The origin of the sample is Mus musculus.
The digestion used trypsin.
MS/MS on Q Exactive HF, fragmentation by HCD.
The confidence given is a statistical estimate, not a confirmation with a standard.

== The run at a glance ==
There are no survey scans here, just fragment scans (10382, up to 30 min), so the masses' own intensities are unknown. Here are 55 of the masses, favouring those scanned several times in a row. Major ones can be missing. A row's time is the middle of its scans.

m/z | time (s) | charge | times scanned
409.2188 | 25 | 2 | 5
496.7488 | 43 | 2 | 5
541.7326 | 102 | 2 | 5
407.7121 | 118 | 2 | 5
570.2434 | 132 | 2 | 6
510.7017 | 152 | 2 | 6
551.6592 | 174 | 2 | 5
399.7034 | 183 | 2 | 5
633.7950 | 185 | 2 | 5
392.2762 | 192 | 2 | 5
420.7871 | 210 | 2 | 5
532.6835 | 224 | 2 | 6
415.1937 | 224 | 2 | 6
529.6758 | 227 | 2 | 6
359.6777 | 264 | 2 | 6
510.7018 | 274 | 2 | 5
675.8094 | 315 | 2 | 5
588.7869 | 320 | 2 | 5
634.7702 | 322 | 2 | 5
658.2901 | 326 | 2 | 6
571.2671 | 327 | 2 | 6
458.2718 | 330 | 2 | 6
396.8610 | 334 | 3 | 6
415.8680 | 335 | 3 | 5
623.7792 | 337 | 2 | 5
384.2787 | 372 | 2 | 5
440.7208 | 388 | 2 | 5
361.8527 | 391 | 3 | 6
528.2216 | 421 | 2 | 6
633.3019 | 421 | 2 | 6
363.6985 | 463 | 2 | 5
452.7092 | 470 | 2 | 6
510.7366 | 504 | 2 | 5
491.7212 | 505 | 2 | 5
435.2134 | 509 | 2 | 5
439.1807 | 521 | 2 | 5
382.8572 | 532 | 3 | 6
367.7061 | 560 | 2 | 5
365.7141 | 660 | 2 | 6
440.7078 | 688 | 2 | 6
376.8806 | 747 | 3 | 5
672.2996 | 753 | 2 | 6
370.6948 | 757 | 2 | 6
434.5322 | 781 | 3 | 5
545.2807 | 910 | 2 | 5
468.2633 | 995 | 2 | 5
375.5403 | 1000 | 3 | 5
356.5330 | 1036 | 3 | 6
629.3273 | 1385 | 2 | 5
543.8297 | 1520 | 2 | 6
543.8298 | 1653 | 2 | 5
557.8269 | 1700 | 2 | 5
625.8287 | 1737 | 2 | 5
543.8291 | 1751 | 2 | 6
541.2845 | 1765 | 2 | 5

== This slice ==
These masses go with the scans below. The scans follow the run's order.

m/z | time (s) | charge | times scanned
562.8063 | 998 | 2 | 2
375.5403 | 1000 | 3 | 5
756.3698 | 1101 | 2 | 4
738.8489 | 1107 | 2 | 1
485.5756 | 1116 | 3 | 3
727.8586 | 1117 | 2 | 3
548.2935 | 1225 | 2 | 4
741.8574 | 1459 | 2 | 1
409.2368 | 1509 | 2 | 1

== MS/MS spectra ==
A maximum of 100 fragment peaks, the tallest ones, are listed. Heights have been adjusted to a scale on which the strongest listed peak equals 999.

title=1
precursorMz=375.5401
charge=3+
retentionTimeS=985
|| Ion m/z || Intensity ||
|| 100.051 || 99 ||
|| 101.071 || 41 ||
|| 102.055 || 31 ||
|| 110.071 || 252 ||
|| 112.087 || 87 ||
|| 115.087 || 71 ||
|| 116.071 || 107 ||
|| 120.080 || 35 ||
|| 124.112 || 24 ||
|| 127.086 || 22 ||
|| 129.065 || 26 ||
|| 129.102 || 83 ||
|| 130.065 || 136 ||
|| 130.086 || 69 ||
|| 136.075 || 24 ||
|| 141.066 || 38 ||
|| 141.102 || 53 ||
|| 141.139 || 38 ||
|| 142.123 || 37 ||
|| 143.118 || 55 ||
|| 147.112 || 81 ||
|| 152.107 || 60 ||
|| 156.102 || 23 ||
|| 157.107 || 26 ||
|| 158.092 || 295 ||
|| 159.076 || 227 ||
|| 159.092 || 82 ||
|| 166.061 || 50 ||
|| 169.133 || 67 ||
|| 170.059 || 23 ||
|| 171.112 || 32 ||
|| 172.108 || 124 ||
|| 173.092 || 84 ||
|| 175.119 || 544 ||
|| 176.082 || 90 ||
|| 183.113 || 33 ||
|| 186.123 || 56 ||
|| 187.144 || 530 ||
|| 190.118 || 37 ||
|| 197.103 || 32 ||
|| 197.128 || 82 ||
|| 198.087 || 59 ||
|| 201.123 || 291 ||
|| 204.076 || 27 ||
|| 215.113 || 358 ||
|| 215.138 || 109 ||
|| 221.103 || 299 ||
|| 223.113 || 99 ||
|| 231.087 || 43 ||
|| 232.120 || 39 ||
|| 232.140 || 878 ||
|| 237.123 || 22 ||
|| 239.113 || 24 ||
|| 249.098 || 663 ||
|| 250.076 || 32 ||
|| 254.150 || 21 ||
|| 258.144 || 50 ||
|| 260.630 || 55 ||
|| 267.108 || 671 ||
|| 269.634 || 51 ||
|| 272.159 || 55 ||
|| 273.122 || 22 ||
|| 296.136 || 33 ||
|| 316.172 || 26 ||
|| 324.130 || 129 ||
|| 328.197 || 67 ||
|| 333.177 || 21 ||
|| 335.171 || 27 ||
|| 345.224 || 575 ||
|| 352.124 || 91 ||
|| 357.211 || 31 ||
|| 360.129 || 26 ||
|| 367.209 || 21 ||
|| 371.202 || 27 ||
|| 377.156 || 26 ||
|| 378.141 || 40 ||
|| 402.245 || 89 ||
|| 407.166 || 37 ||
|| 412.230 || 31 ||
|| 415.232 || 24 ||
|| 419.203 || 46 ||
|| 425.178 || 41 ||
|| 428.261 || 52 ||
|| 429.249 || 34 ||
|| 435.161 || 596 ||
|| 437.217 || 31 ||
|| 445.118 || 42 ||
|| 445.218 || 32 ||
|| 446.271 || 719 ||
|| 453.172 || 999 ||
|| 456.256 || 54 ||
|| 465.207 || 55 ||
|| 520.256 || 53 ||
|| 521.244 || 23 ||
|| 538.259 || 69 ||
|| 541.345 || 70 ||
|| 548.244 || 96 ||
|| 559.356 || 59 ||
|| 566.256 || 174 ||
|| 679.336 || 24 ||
Peak identities:
| m/z | ion |
|---|---|
| 175.119 | y1 +R |
| 232.140 | y2 +G |
| 345.224 | y3 +I |
| 446.271 | y4 +T |
| 559.356 | y5 +L |
| 267.108 | b2 +EH |
| 453.172 | b3 +E(cam) |
| 566.256 | b4 +L |
| 679.336 | b5 +L |
| 157.107 | y1-H2O |
| 158.092 | y1-NH3 |
| 215.113 | y2-NH3 |
| 328.197 | y3-NH3 |
| 428.261 | y4-H2O |
| 429.249 | y4-NH3 |
| 541.345 | y5-H2O |
| 249.098 | b2-H2O |
| 435.161 | b3-H2O |
| 548.244 | b4-H2O |
| 102.055 | a1 |
| 239.113 | a2 |
| 425.178 | a3 |
| 538.259 | a4 |
| 143.118 | internal-IG-CO |
| 171.112 | internal-IG |
| 187.144 | internal-LT-CO |
| 197.128 | internal-LT-H2O |
| 215.138 | internal-LT |
| 254.150 | internal-TIG-H2O |
| 272.159 | internal-TIG |
| 296.136 | internal-HE(cam)-CO |
| 324.130 | internal-HE(cam) |
| 419.203 | internal-HE(cam)L-H2O |
| 437.217 | internal-HE(cam)L |
| 110.071 | immonium H |
| 112.087 | immonium R-NH3 |
Proposed sequence: EHE(cam)LLTIGR (0.65); or EH(cam)ELLTIGR (0.05); or something else (0.30)

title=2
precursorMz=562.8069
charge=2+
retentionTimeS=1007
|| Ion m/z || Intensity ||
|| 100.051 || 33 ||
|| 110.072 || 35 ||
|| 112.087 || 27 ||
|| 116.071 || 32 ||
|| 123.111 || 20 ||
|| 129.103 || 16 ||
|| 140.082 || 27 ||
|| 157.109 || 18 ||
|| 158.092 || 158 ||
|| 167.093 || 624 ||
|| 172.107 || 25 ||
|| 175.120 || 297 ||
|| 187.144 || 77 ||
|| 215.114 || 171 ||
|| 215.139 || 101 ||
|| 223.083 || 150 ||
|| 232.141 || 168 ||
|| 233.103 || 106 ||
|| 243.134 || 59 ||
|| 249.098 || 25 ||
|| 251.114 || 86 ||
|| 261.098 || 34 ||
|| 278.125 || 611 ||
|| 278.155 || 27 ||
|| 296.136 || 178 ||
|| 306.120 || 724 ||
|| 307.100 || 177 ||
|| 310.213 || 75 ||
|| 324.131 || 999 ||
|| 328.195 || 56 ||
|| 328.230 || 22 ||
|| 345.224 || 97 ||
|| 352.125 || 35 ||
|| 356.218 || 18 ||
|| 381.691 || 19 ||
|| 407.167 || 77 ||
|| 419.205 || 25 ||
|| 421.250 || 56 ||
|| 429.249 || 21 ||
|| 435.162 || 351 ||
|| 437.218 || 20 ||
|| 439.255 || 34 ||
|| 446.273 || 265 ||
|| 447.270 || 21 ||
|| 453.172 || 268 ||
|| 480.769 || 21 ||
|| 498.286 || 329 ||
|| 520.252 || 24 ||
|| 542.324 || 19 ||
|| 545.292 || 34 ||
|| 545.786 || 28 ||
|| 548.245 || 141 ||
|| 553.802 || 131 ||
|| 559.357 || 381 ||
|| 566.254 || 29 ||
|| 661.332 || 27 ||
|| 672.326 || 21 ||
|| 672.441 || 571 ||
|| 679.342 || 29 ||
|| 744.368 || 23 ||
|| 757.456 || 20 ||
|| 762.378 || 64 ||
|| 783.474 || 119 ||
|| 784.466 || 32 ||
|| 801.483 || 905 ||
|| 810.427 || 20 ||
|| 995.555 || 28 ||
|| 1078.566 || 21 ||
Peak identities:
| m/z | ion |
|---|---|
| 175.120 | y1 +R |
| 232.141 | y2 +G |
| 345.224 | y3 +I |
| 446.273 | y4 +T |
| 559.357 | y5 +L |
| 672.441 | y6 +L |
| 801.483 | y7 +E |
| 498.286 | y8++ +H(cam) |
| 324.131 | b2 +EH(cam) |
| 453.172 | b3 +E |
| 566.254 | b4 +L |
| 679.342 | b5 +L |
| 157.109 | y1-H2O |
| 158.092 | y1-NH3 |
| 215.114 | y2-NH3 |
| 328.195 | y3-NH3 |
| 429.249 | y4-NH3 |
| 542.324 | y5-NH3 |
| 783.474 | y7-H2O |
| 306.120 | b2-H2O |
| 435.162 | b3-H2O |
| 548.245 | b4-H2O |
| 661.332 | b5-H2O |
| 762.378 | b6-H2O |
| 381.691 | b6-H2O++ |
| 296.136 | a2 |
| 553.802 | parent-H2O++ |
| 187.144 | internal-LT-CO |
| 215.139 | internal-LT |
| 243.134 | internal-EL |
| 356.218 | internal-ELL |
| 419.205 | internal-H(cam)EL-H2O |
| 437.218 | internal-H(cam)EL |
| 110.072 | immonium H |
| 112.087 | immonium R-NH3 |
Proposed sequence: EH(cam)ELLTIGR (0.75); or something else (0.25)

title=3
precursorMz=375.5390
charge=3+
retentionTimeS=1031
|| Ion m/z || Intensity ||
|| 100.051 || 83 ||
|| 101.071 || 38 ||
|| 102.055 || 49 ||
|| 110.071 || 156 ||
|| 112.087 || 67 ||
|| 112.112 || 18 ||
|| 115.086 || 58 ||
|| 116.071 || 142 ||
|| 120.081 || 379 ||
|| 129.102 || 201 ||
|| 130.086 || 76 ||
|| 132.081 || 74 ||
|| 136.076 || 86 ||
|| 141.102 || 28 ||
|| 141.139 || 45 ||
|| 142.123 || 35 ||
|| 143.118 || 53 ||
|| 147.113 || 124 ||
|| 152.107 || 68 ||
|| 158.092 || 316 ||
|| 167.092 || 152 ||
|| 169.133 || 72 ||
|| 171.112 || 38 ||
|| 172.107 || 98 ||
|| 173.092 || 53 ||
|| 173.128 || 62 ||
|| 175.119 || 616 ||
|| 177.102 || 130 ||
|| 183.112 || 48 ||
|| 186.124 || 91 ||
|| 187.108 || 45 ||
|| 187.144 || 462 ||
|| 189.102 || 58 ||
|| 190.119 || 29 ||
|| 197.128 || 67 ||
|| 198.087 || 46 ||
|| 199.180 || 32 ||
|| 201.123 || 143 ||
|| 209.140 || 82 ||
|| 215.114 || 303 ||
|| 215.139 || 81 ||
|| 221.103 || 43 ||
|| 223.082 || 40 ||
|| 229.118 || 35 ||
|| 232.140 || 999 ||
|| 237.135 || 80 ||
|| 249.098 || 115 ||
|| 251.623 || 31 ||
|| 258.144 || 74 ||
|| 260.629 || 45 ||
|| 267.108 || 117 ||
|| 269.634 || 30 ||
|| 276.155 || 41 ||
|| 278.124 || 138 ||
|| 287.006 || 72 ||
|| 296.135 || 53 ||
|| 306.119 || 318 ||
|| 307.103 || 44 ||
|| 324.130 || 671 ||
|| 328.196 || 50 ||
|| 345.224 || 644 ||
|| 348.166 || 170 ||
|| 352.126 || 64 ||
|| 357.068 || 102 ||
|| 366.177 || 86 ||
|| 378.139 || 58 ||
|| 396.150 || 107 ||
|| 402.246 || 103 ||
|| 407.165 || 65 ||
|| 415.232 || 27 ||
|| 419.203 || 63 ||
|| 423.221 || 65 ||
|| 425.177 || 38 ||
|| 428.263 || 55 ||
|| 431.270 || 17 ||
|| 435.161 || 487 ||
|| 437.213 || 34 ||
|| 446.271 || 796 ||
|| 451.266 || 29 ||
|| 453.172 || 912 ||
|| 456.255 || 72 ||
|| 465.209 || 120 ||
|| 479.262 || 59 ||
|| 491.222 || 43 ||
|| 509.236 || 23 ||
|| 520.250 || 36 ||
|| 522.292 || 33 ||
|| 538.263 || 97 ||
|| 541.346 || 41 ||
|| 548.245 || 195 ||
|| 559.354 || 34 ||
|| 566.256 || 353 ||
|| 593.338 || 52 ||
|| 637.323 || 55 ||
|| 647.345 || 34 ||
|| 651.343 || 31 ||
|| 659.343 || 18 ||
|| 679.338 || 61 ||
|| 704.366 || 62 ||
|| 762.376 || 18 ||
Peak identities:
| m/z | ion |
|---|---|
| 175.119 | y1 +R |
| 232.140 | y2 +G |
| 345.224 | y3 +I |
| 446.271 | y4 +T |
| 559.354 | y5 +L |
| 324.130 | b2 +EH(cam) |
| 453.172 | b3 +E |
| 566.256 | b4 +L |
| 679.338 | b5 +L |
| 158.092 | y1-NH3 |
| 215.114 | y2-NH3 |
| 328.196 | y3-NH3 |
| 428.263 | y4-H2O |
| 541.346 | y5-H2O |
| 306.119 | b2-H2O |
| 435.161 | b3-H2O |
| 548.245 | b4-H2O |
| 762.376 | b6-H2O |
| 102.055 | a1 |
| 296.135 | a2 |
| 425.177 | a3 |
| 538.263 | a4 |
| 651.343 | a5 |
| 143.118 | internal-IG-CO |
| 171.112 | internal-IG |
| 187.144 | internal-LT-CO |
| 197.128 | internal-LT-H2O |
| 215.139 | internal-LT |
| 419.203 | internal-H(cam)EL-H2O |
| 437.213 | internal-H(cam)EL |
| 110.071 | immonium H |
| 112.087 | immonium R-NH3 |
Proposed sequence: EH(cam)ELLTIGR (0.50); or E(cam)HELLTIGR (0.25); or something else (0.25)

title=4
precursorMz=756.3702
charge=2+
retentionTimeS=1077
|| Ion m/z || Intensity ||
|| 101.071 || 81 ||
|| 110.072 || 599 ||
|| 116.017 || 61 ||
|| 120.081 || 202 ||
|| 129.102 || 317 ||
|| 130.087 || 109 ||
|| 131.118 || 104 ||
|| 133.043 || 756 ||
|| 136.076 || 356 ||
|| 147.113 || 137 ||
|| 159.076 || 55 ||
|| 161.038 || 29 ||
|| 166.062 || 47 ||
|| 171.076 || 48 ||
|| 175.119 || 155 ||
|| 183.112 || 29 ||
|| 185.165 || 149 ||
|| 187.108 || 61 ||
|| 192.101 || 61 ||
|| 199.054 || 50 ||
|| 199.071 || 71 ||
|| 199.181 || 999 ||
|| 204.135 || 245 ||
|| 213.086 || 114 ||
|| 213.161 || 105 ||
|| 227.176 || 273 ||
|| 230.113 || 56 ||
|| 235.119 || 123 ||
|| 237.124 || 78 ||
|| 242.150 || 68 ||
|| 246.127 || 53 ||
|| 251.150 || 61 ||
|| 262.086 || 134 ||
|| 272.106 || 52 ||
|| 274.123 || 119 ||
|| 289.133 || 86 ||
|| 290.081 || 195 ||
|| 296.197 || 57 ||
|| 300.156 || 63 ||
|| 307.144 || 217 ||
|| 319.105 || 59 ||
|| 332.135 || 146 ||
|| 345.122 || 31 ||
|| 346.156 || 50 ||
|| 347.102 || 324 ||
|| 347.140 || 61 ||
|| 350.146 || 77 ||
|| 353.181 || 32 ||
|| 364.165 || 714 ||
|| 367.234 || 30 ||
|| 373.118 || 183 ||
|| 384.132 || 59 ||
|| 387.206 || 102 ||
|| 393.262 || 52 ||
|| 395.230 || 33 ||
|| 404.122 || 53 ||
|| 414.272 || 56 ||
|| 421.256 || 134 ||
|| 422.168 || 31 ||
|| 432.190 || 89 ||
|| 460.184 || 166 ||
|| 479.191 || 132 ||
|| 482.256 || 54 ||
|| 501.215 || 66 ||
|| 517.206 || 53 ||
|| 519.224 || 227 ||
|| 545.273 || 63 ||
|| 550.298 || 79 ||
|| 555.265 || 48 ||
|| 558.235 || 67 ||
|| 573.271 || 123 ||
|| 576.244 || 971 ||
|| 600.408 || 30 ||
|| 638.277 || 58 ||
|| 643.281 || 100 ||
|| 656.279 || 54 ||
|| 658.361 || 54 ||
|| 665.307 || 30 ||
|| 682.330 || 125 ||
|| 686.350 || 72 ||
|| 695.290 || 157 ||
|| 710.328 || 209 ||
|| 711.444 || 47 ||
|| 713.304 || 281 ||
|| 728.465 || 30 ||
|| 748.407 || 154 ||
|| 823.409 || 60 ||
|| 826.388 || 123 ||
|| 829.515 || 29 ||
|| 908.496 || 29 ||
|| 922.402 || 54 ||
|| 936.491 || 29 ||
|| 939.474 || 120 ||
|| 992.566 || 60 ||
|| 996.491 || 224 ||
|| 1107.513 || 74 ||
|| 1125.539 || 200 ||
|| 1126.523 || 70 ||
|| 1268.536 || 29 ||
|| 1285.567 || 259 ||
Peak identities:
| m/z | ion |
|---|---|
| 147.113 | y1 +K |
| 307.144 | y2 +C(cam) |
| 479.191 | y3 +D(cam) |
| 576.244 | y4 +P |
| 713.304 | y5 +H |
| 826.388 | y6 +L |
| 939.474 | y7 +L |
| 996.491 | y8 +G |
| 1125.539 | y9 +E |
| 1285.567 | y10 +C(cam) |
| 643.281 | y10++ |
| 227.176 | b2 +LL |
| 387.206 | b3 +C(cam) |
| 573.271 | b5 +EG |
| 686.350 | b6 +L |
| 936.491 | b8 +LH |
| 129.102 | y1-H2O |
| 130.087 | y1-NH3 |
| 289.133 | y2-H2O |
| 558.235 | y4-H2O |
| 695.290 | y5-H2O |
| 1268.536 | y10-NH3 |
| 555.265 | b5-H2O |
| 199.181 | a2 |
| 545.273 | a5 |
| 658.361 | a6 |
| 300.156 | internal-EGL |
| 347.102 | internal-C(cam)EG |
| 421.256 | internal-GLLH |
| 460.184 | internal-LC(cam)EG |
| 110.072 | immonium H |
| 133.043 | immonium C(cam) |
Proposed sequence: LLC(cam)EGLLHPD(cam)C(cam)K (0.50); or LLC(cam)EGLLHPDC(cam)K(cam) (0.25); or something else (0.25)

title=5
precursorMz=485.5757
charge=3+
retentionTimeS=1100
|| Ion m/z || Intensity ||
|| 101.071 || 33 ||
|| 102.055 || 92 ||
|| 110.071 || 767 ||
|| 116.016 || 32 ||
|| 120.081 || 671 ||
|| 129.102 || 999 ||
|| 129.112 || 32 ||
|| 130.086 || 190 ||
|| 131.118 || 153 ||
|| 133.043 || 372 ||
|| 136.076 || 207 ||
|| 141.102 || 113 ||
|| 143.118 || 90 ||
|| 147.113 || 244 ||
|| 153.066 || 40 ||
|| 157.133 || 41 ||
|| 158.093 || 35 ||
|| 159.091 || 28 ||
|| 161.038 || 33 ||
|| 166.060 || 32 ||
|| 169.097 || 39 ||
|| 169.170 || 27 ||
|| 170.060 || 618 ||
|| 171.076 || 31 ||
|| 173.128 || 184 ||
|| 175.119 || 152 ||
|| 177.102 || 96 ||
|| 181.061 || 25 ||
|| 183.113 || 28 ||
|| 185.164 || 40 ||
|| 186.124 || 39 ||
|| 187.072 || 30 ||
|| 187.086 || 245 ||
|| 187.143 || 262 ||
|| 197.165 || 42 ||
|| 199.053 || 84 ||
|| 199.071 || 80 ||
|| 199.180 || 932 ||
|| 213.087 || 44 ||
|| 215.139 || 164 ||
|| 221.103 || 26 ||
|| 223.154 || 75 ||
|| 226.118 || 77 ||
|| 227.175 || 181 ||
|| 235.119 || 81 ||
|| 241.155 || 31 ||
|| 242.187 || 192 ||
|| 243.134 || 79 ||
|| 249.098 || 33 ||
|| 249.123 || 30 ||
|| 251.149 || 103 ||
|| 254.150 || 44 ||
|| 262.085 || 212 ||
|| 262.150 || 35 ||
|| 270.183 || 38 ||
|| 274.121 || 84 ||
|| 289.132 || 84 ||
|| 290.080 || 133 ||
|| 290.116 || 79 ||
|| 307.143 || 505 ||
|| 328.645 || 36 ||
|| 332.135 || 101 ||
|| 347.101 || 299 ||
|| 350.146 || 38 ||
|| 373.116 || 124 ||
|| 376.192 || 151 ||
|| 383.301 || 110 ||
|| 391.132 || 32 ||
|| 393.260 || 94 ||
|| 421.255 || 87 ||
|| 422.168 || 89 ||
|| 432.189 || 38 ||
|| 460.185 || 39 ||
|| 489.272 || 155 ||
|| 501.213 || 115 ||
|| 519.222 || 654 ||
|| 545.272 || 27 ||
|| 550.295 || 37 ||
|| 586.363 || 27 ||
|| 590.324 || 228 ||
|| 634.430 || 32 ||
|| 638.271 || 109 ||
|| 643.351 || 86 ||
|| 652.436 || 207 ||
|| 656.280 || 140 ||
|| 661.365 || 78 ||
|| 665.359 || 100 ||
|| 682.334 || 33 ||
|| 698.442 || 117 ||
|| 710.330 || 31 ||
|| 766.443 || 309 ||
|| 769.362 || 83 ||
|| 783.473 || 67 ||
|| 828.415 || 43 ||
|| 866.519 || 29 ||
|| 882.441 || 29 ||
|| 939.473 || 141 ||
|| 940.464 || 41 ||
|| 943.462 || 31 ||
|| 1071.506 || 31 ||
Peak identities:
| m/z | ion |
|---|---|
| 147.113 | y1 +K |
| 307.143 | y2 +C(cam) |
| 422.168 | y3 +D |
| 519.222 | y4 +P |
| 656.280 | y5 +H |
| 328.645 | y5++ |
| 769.362 | y6 +L |
| 882.441 | y7 +L |
| 939.473 | y8 +G |
| 227.175 | b2 +LL |
| 129.102 | y1-H2O |
| 130.086 | y1-NH3 |
| 289.132 | y2-H2O |
| 290.116 | y2-NH3 |
| 501.213 | y4-H2O |
| 638.271 | y5-H2O |
| 199.180 | a2 |
| 347.101 | internal-C(cam)EG |
| 350.146 | internal-HPD |
| 373.116 | internal-PDC(cam) |
| 421.255 | internal-GLLH |
| 460.185 | internal-LC(cam)EG |
| 102.055 | immonium E |
| 110.071 | immonium H |
| 133.043 | immonium C(cam) |
Proposed sequence: LLC(cam)EGLLHPDC(cam)K (0.99)

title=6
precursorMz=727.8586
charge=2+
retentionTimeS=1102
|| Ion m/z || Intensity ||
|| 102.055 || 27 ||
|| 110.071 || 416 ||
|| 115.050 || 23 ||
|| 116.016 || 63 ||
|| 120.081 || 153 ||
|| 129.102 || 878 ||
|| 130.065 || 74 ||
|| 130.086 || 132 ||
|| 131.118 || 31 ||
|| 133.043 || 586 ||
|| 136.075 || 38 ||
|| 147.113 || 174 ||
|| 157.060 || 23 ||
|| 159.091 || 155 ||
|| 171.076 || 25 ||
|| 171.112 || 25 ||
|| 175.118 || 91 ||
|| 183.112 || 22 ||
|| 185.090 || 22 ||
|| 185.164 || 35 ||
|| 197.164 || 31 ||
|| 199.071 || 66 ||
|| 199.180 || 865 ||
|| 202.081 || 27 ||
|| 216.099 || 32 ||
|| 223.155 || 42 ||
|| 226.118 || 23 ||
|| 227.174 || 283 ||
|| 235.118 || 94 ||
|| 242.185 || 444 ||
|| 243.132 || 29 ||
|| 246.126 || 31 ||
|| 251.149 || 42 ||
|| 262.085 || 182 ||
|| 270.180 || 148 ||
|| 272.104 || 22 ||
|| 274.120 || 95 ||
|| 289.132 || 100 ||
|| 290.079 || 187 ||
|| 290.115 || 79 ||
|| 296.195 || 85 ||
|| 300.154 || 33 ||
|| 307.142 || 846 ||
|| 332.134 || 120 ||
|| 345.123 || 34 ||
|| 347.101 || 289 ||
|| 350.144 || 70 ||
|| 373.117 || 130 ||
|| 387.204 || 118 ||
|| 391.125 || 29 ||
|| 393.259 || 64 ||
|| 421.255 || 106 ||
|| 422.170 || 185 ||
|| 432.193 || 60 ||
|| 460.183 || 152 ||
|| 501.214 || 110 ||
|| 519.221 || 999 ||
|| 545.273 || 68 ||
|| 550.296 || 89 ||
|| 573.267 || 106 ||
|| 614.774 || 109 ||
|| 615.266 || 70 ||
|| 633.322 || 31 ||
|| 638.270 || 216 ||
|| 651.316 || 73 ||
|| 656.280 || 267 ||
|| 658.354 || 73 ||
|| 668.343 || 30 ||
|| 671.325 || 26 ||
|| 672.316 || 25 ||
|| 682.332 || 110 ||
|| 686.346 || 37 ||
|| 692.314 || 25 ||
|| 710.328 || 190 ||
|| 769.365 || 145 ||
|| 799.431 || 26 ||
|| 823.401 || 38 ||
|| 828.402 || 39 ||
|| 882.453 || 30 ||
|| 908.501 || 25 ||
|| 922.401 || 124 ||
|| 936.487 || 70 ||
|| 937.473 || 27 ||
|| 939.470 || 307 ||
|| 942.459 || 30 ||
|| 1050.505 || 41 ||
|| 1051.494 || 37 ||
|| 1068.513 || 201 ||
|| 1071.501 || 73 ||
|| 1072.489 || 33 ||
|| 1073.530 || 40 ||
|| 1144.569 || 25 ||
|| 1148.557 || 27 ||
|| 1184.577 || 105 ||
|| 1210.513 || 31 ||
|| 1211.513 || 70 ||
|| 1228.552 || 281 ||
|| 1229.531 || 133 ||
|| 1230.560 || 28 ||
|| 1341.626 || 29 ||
Same neutral mass as scan 5, in a different charge state and at about the same time. Shared peaks include scan 5's y1, y2, y3, y4, y5, y6, y7 and y8.
Peak identities:
| m/z | ion |
|---|---|
| 147.113 | y1 +K |
| 307.142 | y2 +C(cam) |
| 422.170 | y3 +D |
| 519.221 | y4 +P |
| 656.280 | y5 +H |
| 769.365 | y6 +L |
| 882.453 | y7 +L |
| 939.470 | y8 +G |
| 1068.513 | y9 +E |
| 1228.552 | y10 +C(cam) |
| 614.774 | y10++ |
| 1341.626 | y11 +L |
| 671.325 | y11++ |
| 227.174 | b2 +LL |
| 387.204 | b3 +C(cam) |
| 573.267 | b5 +EG |
| 686.346 | b6 +L |
| 799.431 | b7 +L |
| 936.487 | b8 +H |
| 129.102 | y1-H2O |
| 130.086 | y1-NH3 |
| 289.132 | y2-H2O |
| 290.115 | y2-NH3 |
| 501.214 | y4-H2O |
| 638.270 | y5-H2O |
| 1050.505 | y9-H2O |
| 1051.494 | y9-NH3 |
| 1211.513 | y10-NH3 |
| 668.343 | b6-H2O |
| 199.180 | a2 |
| 545.273 | a5 |
| 658.354 | a6 |
| 908.501 | a8 |
| 171.112 | internal-GL |
| 223.155 | internal-LH-CO |
| 235.118 | internal-HP |
| 246.126 | internal-LC(cam)-CO |
| 251.149 | internal-LH |
| 262.085 | internal-C(cam)E-CO |
| 274.120 | internal-LC(cam) |
| 290.079 | internal-C(cam)E |
| 300.154 | internal-EGL |
| 347.101 | internal-C(cam)EG |
| 350.144 | internal-HPD |
| 373.117 | internal-PDC(cam) |
| 421.255 | internal-GLLH |
| 460.183 | internal-LC(cam)EG |
| 102.055 | immonium E |
| 110.071 | immonium H |
| 133.043 | immonium C(cam) |
Proposed sequence: LLC(cam)EGLLHPDC(cam)K (0.99)

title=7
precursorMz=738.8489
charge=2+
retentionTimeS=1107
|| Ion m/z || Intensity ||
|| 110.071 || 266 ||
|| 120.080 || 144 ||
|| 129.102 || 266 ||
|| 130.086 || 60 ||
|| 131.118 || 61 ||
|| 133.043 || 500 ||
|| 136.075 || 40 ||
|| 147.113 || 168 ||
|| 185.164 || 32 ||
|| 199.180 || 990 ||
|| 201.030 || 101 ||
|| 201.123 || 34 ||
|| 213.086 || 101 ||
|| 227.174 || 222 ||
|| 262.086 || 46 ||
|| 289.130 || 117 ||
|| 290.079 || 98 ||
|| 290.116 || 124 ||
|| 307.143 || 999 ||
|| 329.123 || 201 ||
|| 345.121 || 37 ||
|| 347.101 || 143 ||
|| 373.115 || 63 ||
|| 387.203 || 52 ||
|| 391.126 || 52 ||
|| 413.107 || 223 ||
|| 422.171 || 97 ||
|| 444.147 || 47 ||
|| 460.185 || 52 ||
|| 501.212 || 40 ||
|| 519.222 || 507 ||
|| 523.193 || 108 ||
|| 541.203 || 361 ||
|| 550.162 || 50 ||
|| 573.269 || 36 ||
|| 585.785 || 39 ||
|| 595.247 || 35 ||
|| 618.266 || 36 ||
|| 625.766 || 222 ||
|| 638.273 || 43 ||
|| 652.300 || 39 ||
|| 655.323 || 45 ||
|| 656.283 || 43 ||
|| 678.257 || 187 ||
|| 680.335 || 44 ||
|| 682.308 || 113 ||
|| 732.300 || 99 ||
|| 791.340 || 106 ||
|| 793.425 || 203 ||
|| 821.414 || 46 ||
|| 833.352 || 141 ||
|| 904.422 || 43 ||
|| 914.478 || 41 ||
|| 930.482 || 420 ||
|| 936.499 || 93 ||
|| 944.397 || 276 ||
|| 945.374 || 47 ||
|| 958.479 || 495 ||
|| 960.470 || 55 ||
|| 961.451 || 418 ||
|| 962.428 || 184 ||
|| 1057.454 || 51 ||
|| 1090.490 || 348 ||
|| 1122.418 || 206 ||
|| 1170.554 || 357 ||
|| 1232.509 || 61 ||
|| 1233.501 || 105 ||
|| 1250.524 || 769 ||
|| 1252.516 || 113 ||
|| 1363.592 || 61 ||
Compared with scan 5, this peptide measures about 21.98 Da heavier. The peaks in common include scan 5's b2, y1 and y2. Moved by the same mass: scan 5's y3 to 444.147, y4 to 541.203, y5 to 678.257, y6 to 791.340, y7 to 904.422.
Peak identities:
| m/z | ion |
|---|---|
| 147.113 | y1 +K |
| 307.143 | y2 +C(cam) |
| 444.147 | y3 +D(na) |
| 541.203 | y4 +P |
| 678.257 | y5 +H |
| 791.340 | y6 +L |
| 904.422 | y7 +L |
| 961.451 | y8 +G |
| 1090.490 | y9 +E |
| 1250.524 | y10 +C(cam) |
| 625.766 | y10++ |
| 1363.592 | y11 +L |
| 682.308 | y11++ |
| 227.174 | b2 +LL |
| 387.203 | b3 +C(cam) |
| 573.269 | b5 +EG |
| 936.499 | b8 +LLH |
| 1170.554 | b10 +PD(na) |
| 585.785 | b10++ |
| 129.102 | y1-H2O |
| 130.086 | y1-NH3 |
| 289.130 | y2-H2O |
| 290.116 | y2-NH3 |
| 523.193 | y4-H2O |
| 1232.509 | y10-H2O |
| 1233.501 | y10-NH3 |
| 199.180 | a2 |
| 262.086 | internal-C(cam)E-CO |
| 290.079 | internal-C(cam)E |
| 347.101 | internal-C(cam)EG |
| 460.185 | internal-LC(cam)EG |
| 110.071 | immonium H |
| 133.043 | immonium C(cam) |
Proposed sequence: LLC(cam)EGLLHPDC(cam)K with a sodium ion in place of a proton (+21.982 Da); the site is not settled (0.90)

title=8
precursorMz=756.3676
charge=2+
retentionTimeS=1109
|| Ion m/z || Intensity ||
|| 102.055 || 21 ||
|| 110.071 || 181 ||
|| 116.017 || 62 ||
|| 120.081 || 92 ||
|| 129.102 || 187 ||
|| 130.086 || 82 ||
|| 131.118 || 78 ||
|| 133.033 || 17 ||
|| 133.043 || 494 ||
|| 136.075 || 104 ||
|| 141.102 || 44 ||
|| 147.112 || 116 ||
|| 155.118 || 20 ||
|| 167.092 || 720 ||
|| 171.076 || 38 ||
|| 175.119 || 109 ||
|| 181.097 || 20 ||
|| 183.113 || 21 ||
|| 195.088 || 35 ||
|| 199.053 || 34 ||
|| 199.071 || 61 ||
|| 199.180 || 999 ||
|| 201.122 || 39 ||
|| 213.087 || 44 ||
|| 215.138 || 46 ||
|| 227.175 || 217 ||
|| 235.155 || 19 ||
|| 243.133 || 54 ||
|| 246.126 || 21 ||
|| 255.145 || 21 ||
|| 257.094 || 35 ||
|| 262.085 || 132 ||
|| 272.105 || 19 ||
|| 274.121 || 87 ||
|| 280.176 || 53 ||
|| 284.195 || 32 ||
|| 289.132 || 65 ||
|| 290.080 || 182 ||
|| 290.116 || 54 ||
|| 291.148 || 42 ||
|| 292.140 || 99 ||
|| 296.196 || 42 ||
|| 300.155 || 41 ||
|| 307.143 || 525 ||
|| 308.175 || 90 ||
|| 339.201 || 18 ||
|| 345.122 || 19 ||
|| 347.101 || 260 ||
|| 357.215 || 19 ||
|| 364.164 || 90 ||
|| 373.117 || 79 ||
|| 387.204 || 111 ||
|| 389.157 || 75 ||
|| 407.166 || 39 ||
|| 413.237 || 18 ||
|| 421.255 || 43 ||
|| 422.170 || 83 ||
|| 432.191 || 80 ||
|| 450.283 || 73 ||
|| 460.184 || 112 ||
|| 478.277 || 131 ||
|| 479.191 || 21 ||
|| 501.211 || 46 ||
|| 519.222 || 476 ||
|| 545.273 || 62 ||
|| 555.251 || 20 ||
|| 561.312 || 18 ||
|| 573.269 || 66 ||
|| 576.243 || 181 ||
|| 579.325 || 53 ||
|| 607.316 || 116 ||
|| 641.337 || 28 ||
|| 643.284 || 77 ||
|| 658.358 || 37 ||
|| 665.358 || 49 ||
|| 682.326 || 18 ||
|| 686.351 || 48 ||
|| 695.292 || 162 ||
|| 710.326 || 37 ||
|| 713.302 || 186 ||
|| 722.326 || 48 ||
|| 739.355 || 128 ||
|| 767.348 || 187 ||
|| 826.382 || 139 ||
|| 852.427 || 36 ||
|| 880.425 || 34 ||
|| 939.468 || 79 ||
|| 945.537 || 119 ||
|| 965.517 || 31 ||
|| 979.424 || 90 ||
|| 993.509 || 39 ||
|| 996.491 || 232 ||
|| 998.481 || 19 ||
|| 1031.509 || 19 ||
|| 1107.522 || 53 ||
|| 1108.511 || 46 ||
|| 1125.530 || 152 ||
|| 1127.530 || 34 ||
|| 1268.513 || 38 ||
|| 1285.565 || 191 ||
Against scan 5, this peptide measures about 57.02 Da heavier. Recurring here: scan 5's b2, y1, y2, y3 and y4. Shifted by that mass: scan 5's y5 to 713.302, y6 to 826.382, y7 to 939.468, y8 to 996.491.
Peak identities:
| m/z | ion |
|---|---|
| 147.112 | y1 +K |
| 307.143 | y2 +C(cam) |
| 422.170 | y3 +D |
| 519.222 | y4 +P |
| 713.302 | y5 +H(cam) |
| 826.382 | y6 +L |
| 939.468 | y7 +L |
| 996.491 | y8 +G |
| 1125.530 | y9 +E |
| 1285.565 | y10 +C(cam) |
| 643.284 | y10++ |
| 227.175 | b2 +LL |
| 387.204 | b3 +C(cam) |
| 573.269 | b5 +EG |
| 686.351 | b6 +L |
| 993.509 | b8 +LH(cam) |
| 129.102 | y1-H2O |
| 130.086 | y1-NH3 |
| 289.132 | y2-H2O |
| 290.116 | y2-NH3 |
| 501.211 | y4-H2O |
| 695.292 | y5-H2O |
| 1107.522 | y9-H2O |
| 1108.511 | y9-NH3 |
| 199.180 | a2 |
| 545.273 | a5 |
| 658.358 | a6 |
| 965.517 | a8 |
| 213.087 | internal-PD |
| 246.126 | internal-LC(cam)-CO |
| 262.085 | internal-C(cam)E-CO |
| 274.121 | internal-LC(cam) |
| 284.195 | internal-GLL |
| 290.080 | internal-C(cam)E |
| 292.140 | internal-H(cam)P |
| 300.155 | internal-EGL |
| 347.101 | internal-C(cam)EG |
| 373.117 | internal-PDC(cam) |
| 407.166 | internal-H(cam)PD |
| 413.237 | internal-EGLL |
| 421.255 | internal-LLH(cam) |
| 460.184 | internal-LC(cam)EG |
| 478.277 | internal-GLLH(cam) |
| 102.055 | immonium E |
| 110.071 | immonium H |
| 133.043 | immonium C(cam) |
Proposed sequence: LLC(cam)EGLLH(cam)PDC(cam)K (0.75); or something else (0.25)

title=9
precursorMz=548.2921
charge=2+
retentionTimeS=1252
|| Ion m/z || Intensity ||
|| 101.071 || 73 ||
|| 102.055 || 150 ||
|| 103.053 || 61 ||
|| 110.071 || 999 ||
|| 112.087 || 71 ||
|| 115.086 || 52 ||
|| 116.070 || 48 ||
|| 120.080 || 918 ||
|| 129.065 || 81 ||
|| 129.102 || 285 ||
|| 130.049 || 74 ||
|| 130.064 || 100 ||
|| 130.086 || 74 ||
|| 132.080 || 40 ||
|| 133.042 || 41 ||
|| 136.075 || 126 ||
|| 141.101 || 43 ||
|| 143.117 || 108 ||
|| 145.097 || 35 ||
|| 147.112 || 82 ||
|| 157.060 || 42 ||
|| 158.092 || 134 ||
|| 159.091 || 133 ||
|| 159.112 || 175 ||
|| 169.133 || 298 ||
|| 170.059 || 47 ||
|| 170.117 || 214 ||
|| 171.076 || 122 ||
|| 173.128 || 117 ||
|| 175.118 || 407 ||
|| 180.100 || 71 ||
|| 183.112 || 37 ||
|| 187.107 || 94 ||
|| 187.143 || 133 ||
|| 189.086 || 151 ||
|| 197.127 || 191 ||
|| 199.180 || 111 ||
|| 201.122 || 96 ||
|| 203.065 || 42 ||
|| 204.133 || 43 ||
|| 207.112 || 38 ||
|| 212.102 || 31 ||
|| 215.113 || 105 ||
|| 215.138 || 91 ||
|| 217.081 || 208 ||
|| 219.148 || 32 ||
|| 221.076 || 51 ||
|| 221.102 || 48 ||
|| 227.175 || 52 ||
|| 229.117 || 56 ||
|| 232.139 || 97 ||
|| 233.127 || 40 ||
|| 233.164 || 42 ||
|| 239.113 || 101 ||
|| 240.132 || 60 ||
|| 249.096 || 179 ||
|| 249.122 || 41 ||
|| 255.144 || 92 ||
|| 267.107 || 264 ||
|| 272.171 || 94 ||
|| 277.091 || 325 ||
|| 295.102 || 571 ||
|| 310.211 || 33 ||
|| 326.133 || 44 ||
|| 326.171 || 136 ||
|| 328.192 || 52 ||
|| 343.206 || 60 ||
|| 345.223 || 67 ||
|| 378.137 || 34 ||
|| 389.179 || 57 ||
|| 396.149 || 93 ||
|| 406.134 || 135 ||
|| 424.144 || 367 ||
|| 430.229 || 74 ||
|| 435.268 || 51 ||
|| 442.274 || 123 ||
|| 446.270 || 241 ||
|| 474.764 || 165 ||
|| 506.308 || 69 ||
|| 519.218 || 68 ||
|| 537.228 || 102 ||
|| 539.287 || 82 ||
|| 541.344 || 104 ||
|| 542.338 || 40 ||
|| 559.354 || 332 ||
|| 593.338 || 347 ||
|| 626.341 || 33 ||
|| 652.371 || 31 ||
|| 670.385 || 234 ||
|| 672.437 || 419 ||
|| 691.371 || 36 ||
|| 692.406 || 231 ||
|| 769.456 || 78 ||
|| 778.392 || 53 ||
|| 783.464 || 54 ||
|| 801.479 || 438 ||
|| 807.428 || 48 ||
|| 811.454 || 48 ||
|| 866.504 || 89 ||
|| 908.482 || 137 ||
Peak identities:
| m/z | ion |
|---|---|
| 175.118 | y1 +R |
| 232.139 | y2 +G |
| 345.223 | y3 +I |
| 446.270 | y4 +T |
| 559.354 | y5 +L |
| 672.437 | y6 +L |
| 801.479 | y7 +E |
| 295.102 | b2 +(fo)-EH |
| 424.144 | b3 +E |
| 537.228 | b4 +L |
| 158.092 | y1-NH3 |
| 215.113 | y2-NH3 |
| 541.344 | y5-H2O |
| 783.464 | y7-H2O |
| 277.091 | b2-H2O |
| 406.134 | b3-H2O |
| 519.218 | b4-H2O |
| 130.049 | a1 |
| 267.107 | a2 |
| 396.149 | a3 |
| 539.287 | parent-H2O++ |
| 187.143 | internal-LT-CO |
| 197.127 | internal-LT-H2O |
| 199.180 | internal-LL-CO |
| 215.138 | internal-LT |
| 227.175 | internal-LL |
| 102.055 | immonium E |
| 110.071 | immonium H |
| 112.087 | immonium R-NH3 |
Proposed sequence: (fo)-EHELLTIGR (0.85); or something else (0.15)

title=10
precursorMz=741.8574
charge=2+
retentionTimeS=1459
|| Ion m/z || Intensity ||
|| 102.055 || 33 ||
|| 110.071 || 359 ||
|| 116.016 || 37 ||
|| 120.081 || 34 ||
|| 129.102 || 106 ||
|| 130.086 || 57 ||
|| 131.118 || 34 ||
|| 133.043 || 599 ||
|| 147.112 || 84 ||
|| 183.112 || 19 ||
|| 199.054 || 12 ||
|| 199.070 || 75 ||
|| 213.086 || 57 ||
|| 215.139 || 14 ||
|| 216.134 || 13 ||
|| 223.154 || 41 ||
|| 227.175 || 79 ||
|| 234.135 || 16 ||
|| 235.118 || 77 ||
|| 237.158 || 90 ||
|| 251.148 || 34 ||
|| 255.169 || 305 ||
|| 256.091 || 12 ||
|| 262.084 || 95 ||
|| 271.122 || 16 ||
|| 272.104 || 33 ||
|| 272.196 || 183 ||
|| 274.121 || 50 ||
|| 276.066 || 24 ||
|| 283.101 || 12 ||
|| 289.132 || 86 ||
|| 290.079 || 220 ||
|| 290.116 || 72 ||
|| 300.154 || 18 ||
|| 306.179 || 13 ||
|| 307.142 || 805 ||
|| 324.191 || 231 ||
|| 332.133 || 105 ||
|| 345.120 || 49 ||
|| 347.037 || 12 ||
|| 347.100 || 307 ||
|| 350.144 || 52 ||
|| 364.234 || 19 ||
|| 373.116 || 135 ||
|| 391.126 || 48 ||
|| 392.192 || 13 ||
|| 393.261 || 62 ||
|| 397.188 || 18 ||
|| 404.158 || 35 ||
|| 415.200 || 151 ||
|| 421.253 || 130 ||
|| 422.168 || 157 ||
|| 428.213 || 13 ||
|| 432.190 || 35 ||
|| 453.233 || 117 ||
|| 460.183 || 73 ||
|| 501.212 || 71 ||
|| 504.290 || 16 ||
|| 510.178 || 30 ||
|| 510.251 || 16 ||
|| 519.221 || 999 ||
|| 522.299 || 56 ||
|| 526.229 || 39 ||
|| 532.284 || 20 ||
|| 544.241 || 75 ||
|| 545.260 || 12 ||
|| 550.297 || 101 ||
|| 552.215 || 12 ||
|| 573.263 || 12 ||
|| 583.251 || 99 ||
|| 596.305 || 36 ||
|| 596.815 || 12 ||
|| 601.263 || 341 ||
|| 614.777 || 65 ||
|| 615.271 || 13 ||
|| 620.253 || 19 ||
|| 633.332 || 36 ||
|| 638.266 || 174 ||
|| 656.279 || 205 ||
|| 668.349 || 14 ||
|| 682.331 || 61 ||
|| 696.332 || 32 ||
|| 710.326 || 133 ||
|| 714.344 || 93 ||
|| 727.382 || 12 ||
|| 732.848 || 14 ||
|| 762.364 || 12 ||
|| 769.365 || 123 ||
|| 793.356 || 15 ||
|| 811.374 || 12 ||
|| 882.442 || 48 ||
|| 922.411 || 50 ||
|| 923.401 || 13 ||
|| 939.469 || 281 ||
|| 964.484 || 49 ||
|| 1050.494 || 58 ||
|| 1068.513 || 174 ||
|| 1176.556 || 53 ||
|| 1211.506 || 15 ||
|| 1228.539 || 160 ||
Against scan 5, this peptide measures about 27.99 Da heavier. The peaks in common include that scan's y1, y2, y3, y4, y5, y6, y7 and y8. Moved by the same mass: that scan's b2 to 255.169.
Peak identities:
| m/z | ion |
|---|---|
| 147.112 | y1 +K |
| 307.142 | y2 +C(cam) |
| 422.168 | y3 +D |
| 519.221 | y4 +P |
| 656.279 | y5 +H |
| 769.365 | y6 +L |
| 882.442 | y7 +L |
| 939.469 | y8 +G |
| 1068.513 | y9 +E |
| 1228.539 | y10 +C(cam) |
| 614.777 | y10++ |
| 255.169 | b2 +(fo)-LL |
| 415.200 | b3 +C(cam) |
| 544.241 | b4 +E |
| 601.263 | b5 +G |
| 714.344 | b6 +L |
| 964.484 | b8 +LH |
| 1176.556 | b10 +PD |
| 129.102 | y1-H2O |
| 130.086 | y1-NH3 |
| 289.132 | y2-H2O |
| 290.116 | y2-NH3 |
| 404.158 | y3-H2O |
| 501.212 | y4-H2O |
| 638.266 | y5-H2O |
| 1050.494 | y9-H2O |
| 1211.506 | y10-NH3 |
| 237.158 | b2-H2O |
| 397.188 | b3-H2O |
| 526.229 | b4-H2O |
| 583.251 | b5-H2O |
| 696.332 | b6-H2O |
| 227.175 | a2 |
| 573.263 | a5 |
| 732.848 | parent-H2O++ |
| 213.086 | internal-PD |
| 223.154 | internal-LH-CO |
| 235.118 | internal-HP |
| 251.148 | internal-LH |
| 262.084 | internal-C(cam)E-CO |
| 274.121 | internal-LC(cam) |
| 276.066 | internal-DC(cam) |
| 290.079 | internal-C(cam)E |
| 300.154 | internal-EGL |
| 347.100 | internal-C(cam)EG |
| 350.144 | internal-HPD |
| 364.234 | internal-LLH |
| 373.116 | internal-PDC(cam) |
| 421.253 | internal-GLLH |
| 460.183 | internal-LC(cam)EG |
| 510.178 | internal-HPDC(cam) |
| 102.055 | immonium E |
| 110.071 | immonium H |
| 133.043 | immonium C(cam) |
Proposed sequence: (fo)-LLC(cam)EGLLHPDC(cam)K (0.85); or something else (0.15)

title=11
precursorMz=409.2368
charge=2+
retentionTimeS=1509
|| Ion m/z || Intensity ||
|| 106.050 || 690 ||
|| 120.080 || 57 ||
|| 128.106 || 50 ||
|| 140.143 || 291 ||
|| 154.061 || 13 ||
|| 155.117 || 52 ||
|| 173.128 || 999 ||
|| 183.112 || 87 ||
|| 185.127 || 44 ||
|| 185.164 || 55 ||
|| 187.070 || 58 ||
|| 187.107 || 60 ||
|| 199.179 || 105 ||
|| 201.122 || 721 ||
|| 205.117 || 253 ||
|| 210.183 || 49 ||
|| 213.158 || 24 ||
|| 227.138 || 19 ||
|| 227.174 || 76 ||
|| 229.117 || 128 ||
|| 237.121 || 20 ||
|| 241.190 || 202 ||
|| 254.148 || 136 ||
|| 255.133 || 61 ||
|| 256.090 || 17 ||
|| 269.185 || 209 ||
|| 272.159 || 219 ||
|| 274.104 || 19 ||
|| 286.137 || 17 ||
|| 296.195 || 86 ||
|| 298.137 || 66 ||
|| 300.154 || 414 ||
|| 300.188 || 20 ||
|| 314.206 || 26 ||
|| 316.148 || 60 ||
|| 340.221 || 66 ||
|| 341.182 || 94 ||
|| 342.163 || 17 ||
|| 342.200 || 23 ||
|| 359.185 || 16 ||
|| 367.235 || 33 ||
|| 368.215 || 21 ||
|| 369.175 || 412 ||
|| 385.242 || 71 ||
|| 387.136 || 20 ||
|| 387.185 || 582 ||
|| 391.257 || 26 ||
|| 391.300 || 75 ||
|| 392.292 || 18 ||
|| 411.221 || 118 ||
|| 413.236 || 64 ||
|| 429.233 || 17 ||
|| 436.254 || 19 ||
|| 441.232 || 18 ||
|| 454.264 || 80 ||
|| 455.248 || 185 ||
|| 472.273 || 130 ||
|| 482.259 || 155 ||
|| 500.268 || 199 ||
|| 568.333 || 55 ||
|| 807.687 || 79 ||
Peak identities:
| m/z | ion |
|---|---|
| 106.050 | y1 +S |
| 205.117 | y2 +V |
| 201.122 | b2 +SL |
| 272.159 | b3 +A |
| 387.185 | b4 +D |
| 500.268 | b5 +L |
| 187.107 | y2-H2O |
| 300.188 | y3-H2O |
| 183.112 | b2-H2O |
| 254.148 | b3-H2O |
| 369.175 | b4-H2O |
| 482.259 | b5-H2O |
| 173.128 | a2 |
| 472.273 | a5 |
| 185.127 | internal-LA |
| 185.164 | internal-IV-CO |
| 187.070 | internal-AD |
| 199.179 | internal-LI-CO |
| 213.158 | internal-IV |
| 227.174 | internal-LI |
| 229.117 | internal-DL |
| 300.154 | internal-LAD |
| 342.200 | internal-DLI |
| 413.236 | internal-LADL |
Proposed sequence: SLADLIVS (0.99)

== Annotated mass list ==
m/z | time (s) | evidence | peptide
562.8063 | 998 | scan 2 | EH(cam)ELLTIGR (uncertain)
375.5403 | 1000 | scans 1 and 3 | EHE(cam)LLTIGR (uncertain)
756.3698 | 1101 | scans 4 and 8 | LLC(cam)EGLLH(cam)PDC(cam)K (uncertain)
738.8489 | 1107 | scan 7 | LLC(cam)EGLLHPDC(cam)K with a sodium ion in place of a proton (+21.982 Da) (unlocalised)
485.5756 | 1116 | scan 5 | LLC(cam)EGLLHPDC(cam)K
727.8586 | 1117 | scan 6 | LLC(cam)EGLLHPDC(cam)K
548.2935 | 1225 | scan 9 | (fo)-EHELLTIGR
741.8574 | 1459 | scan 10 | (fo)-LLC(cam)EGLLHPDC(cam)K
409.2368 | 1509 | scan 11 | SLADLIVS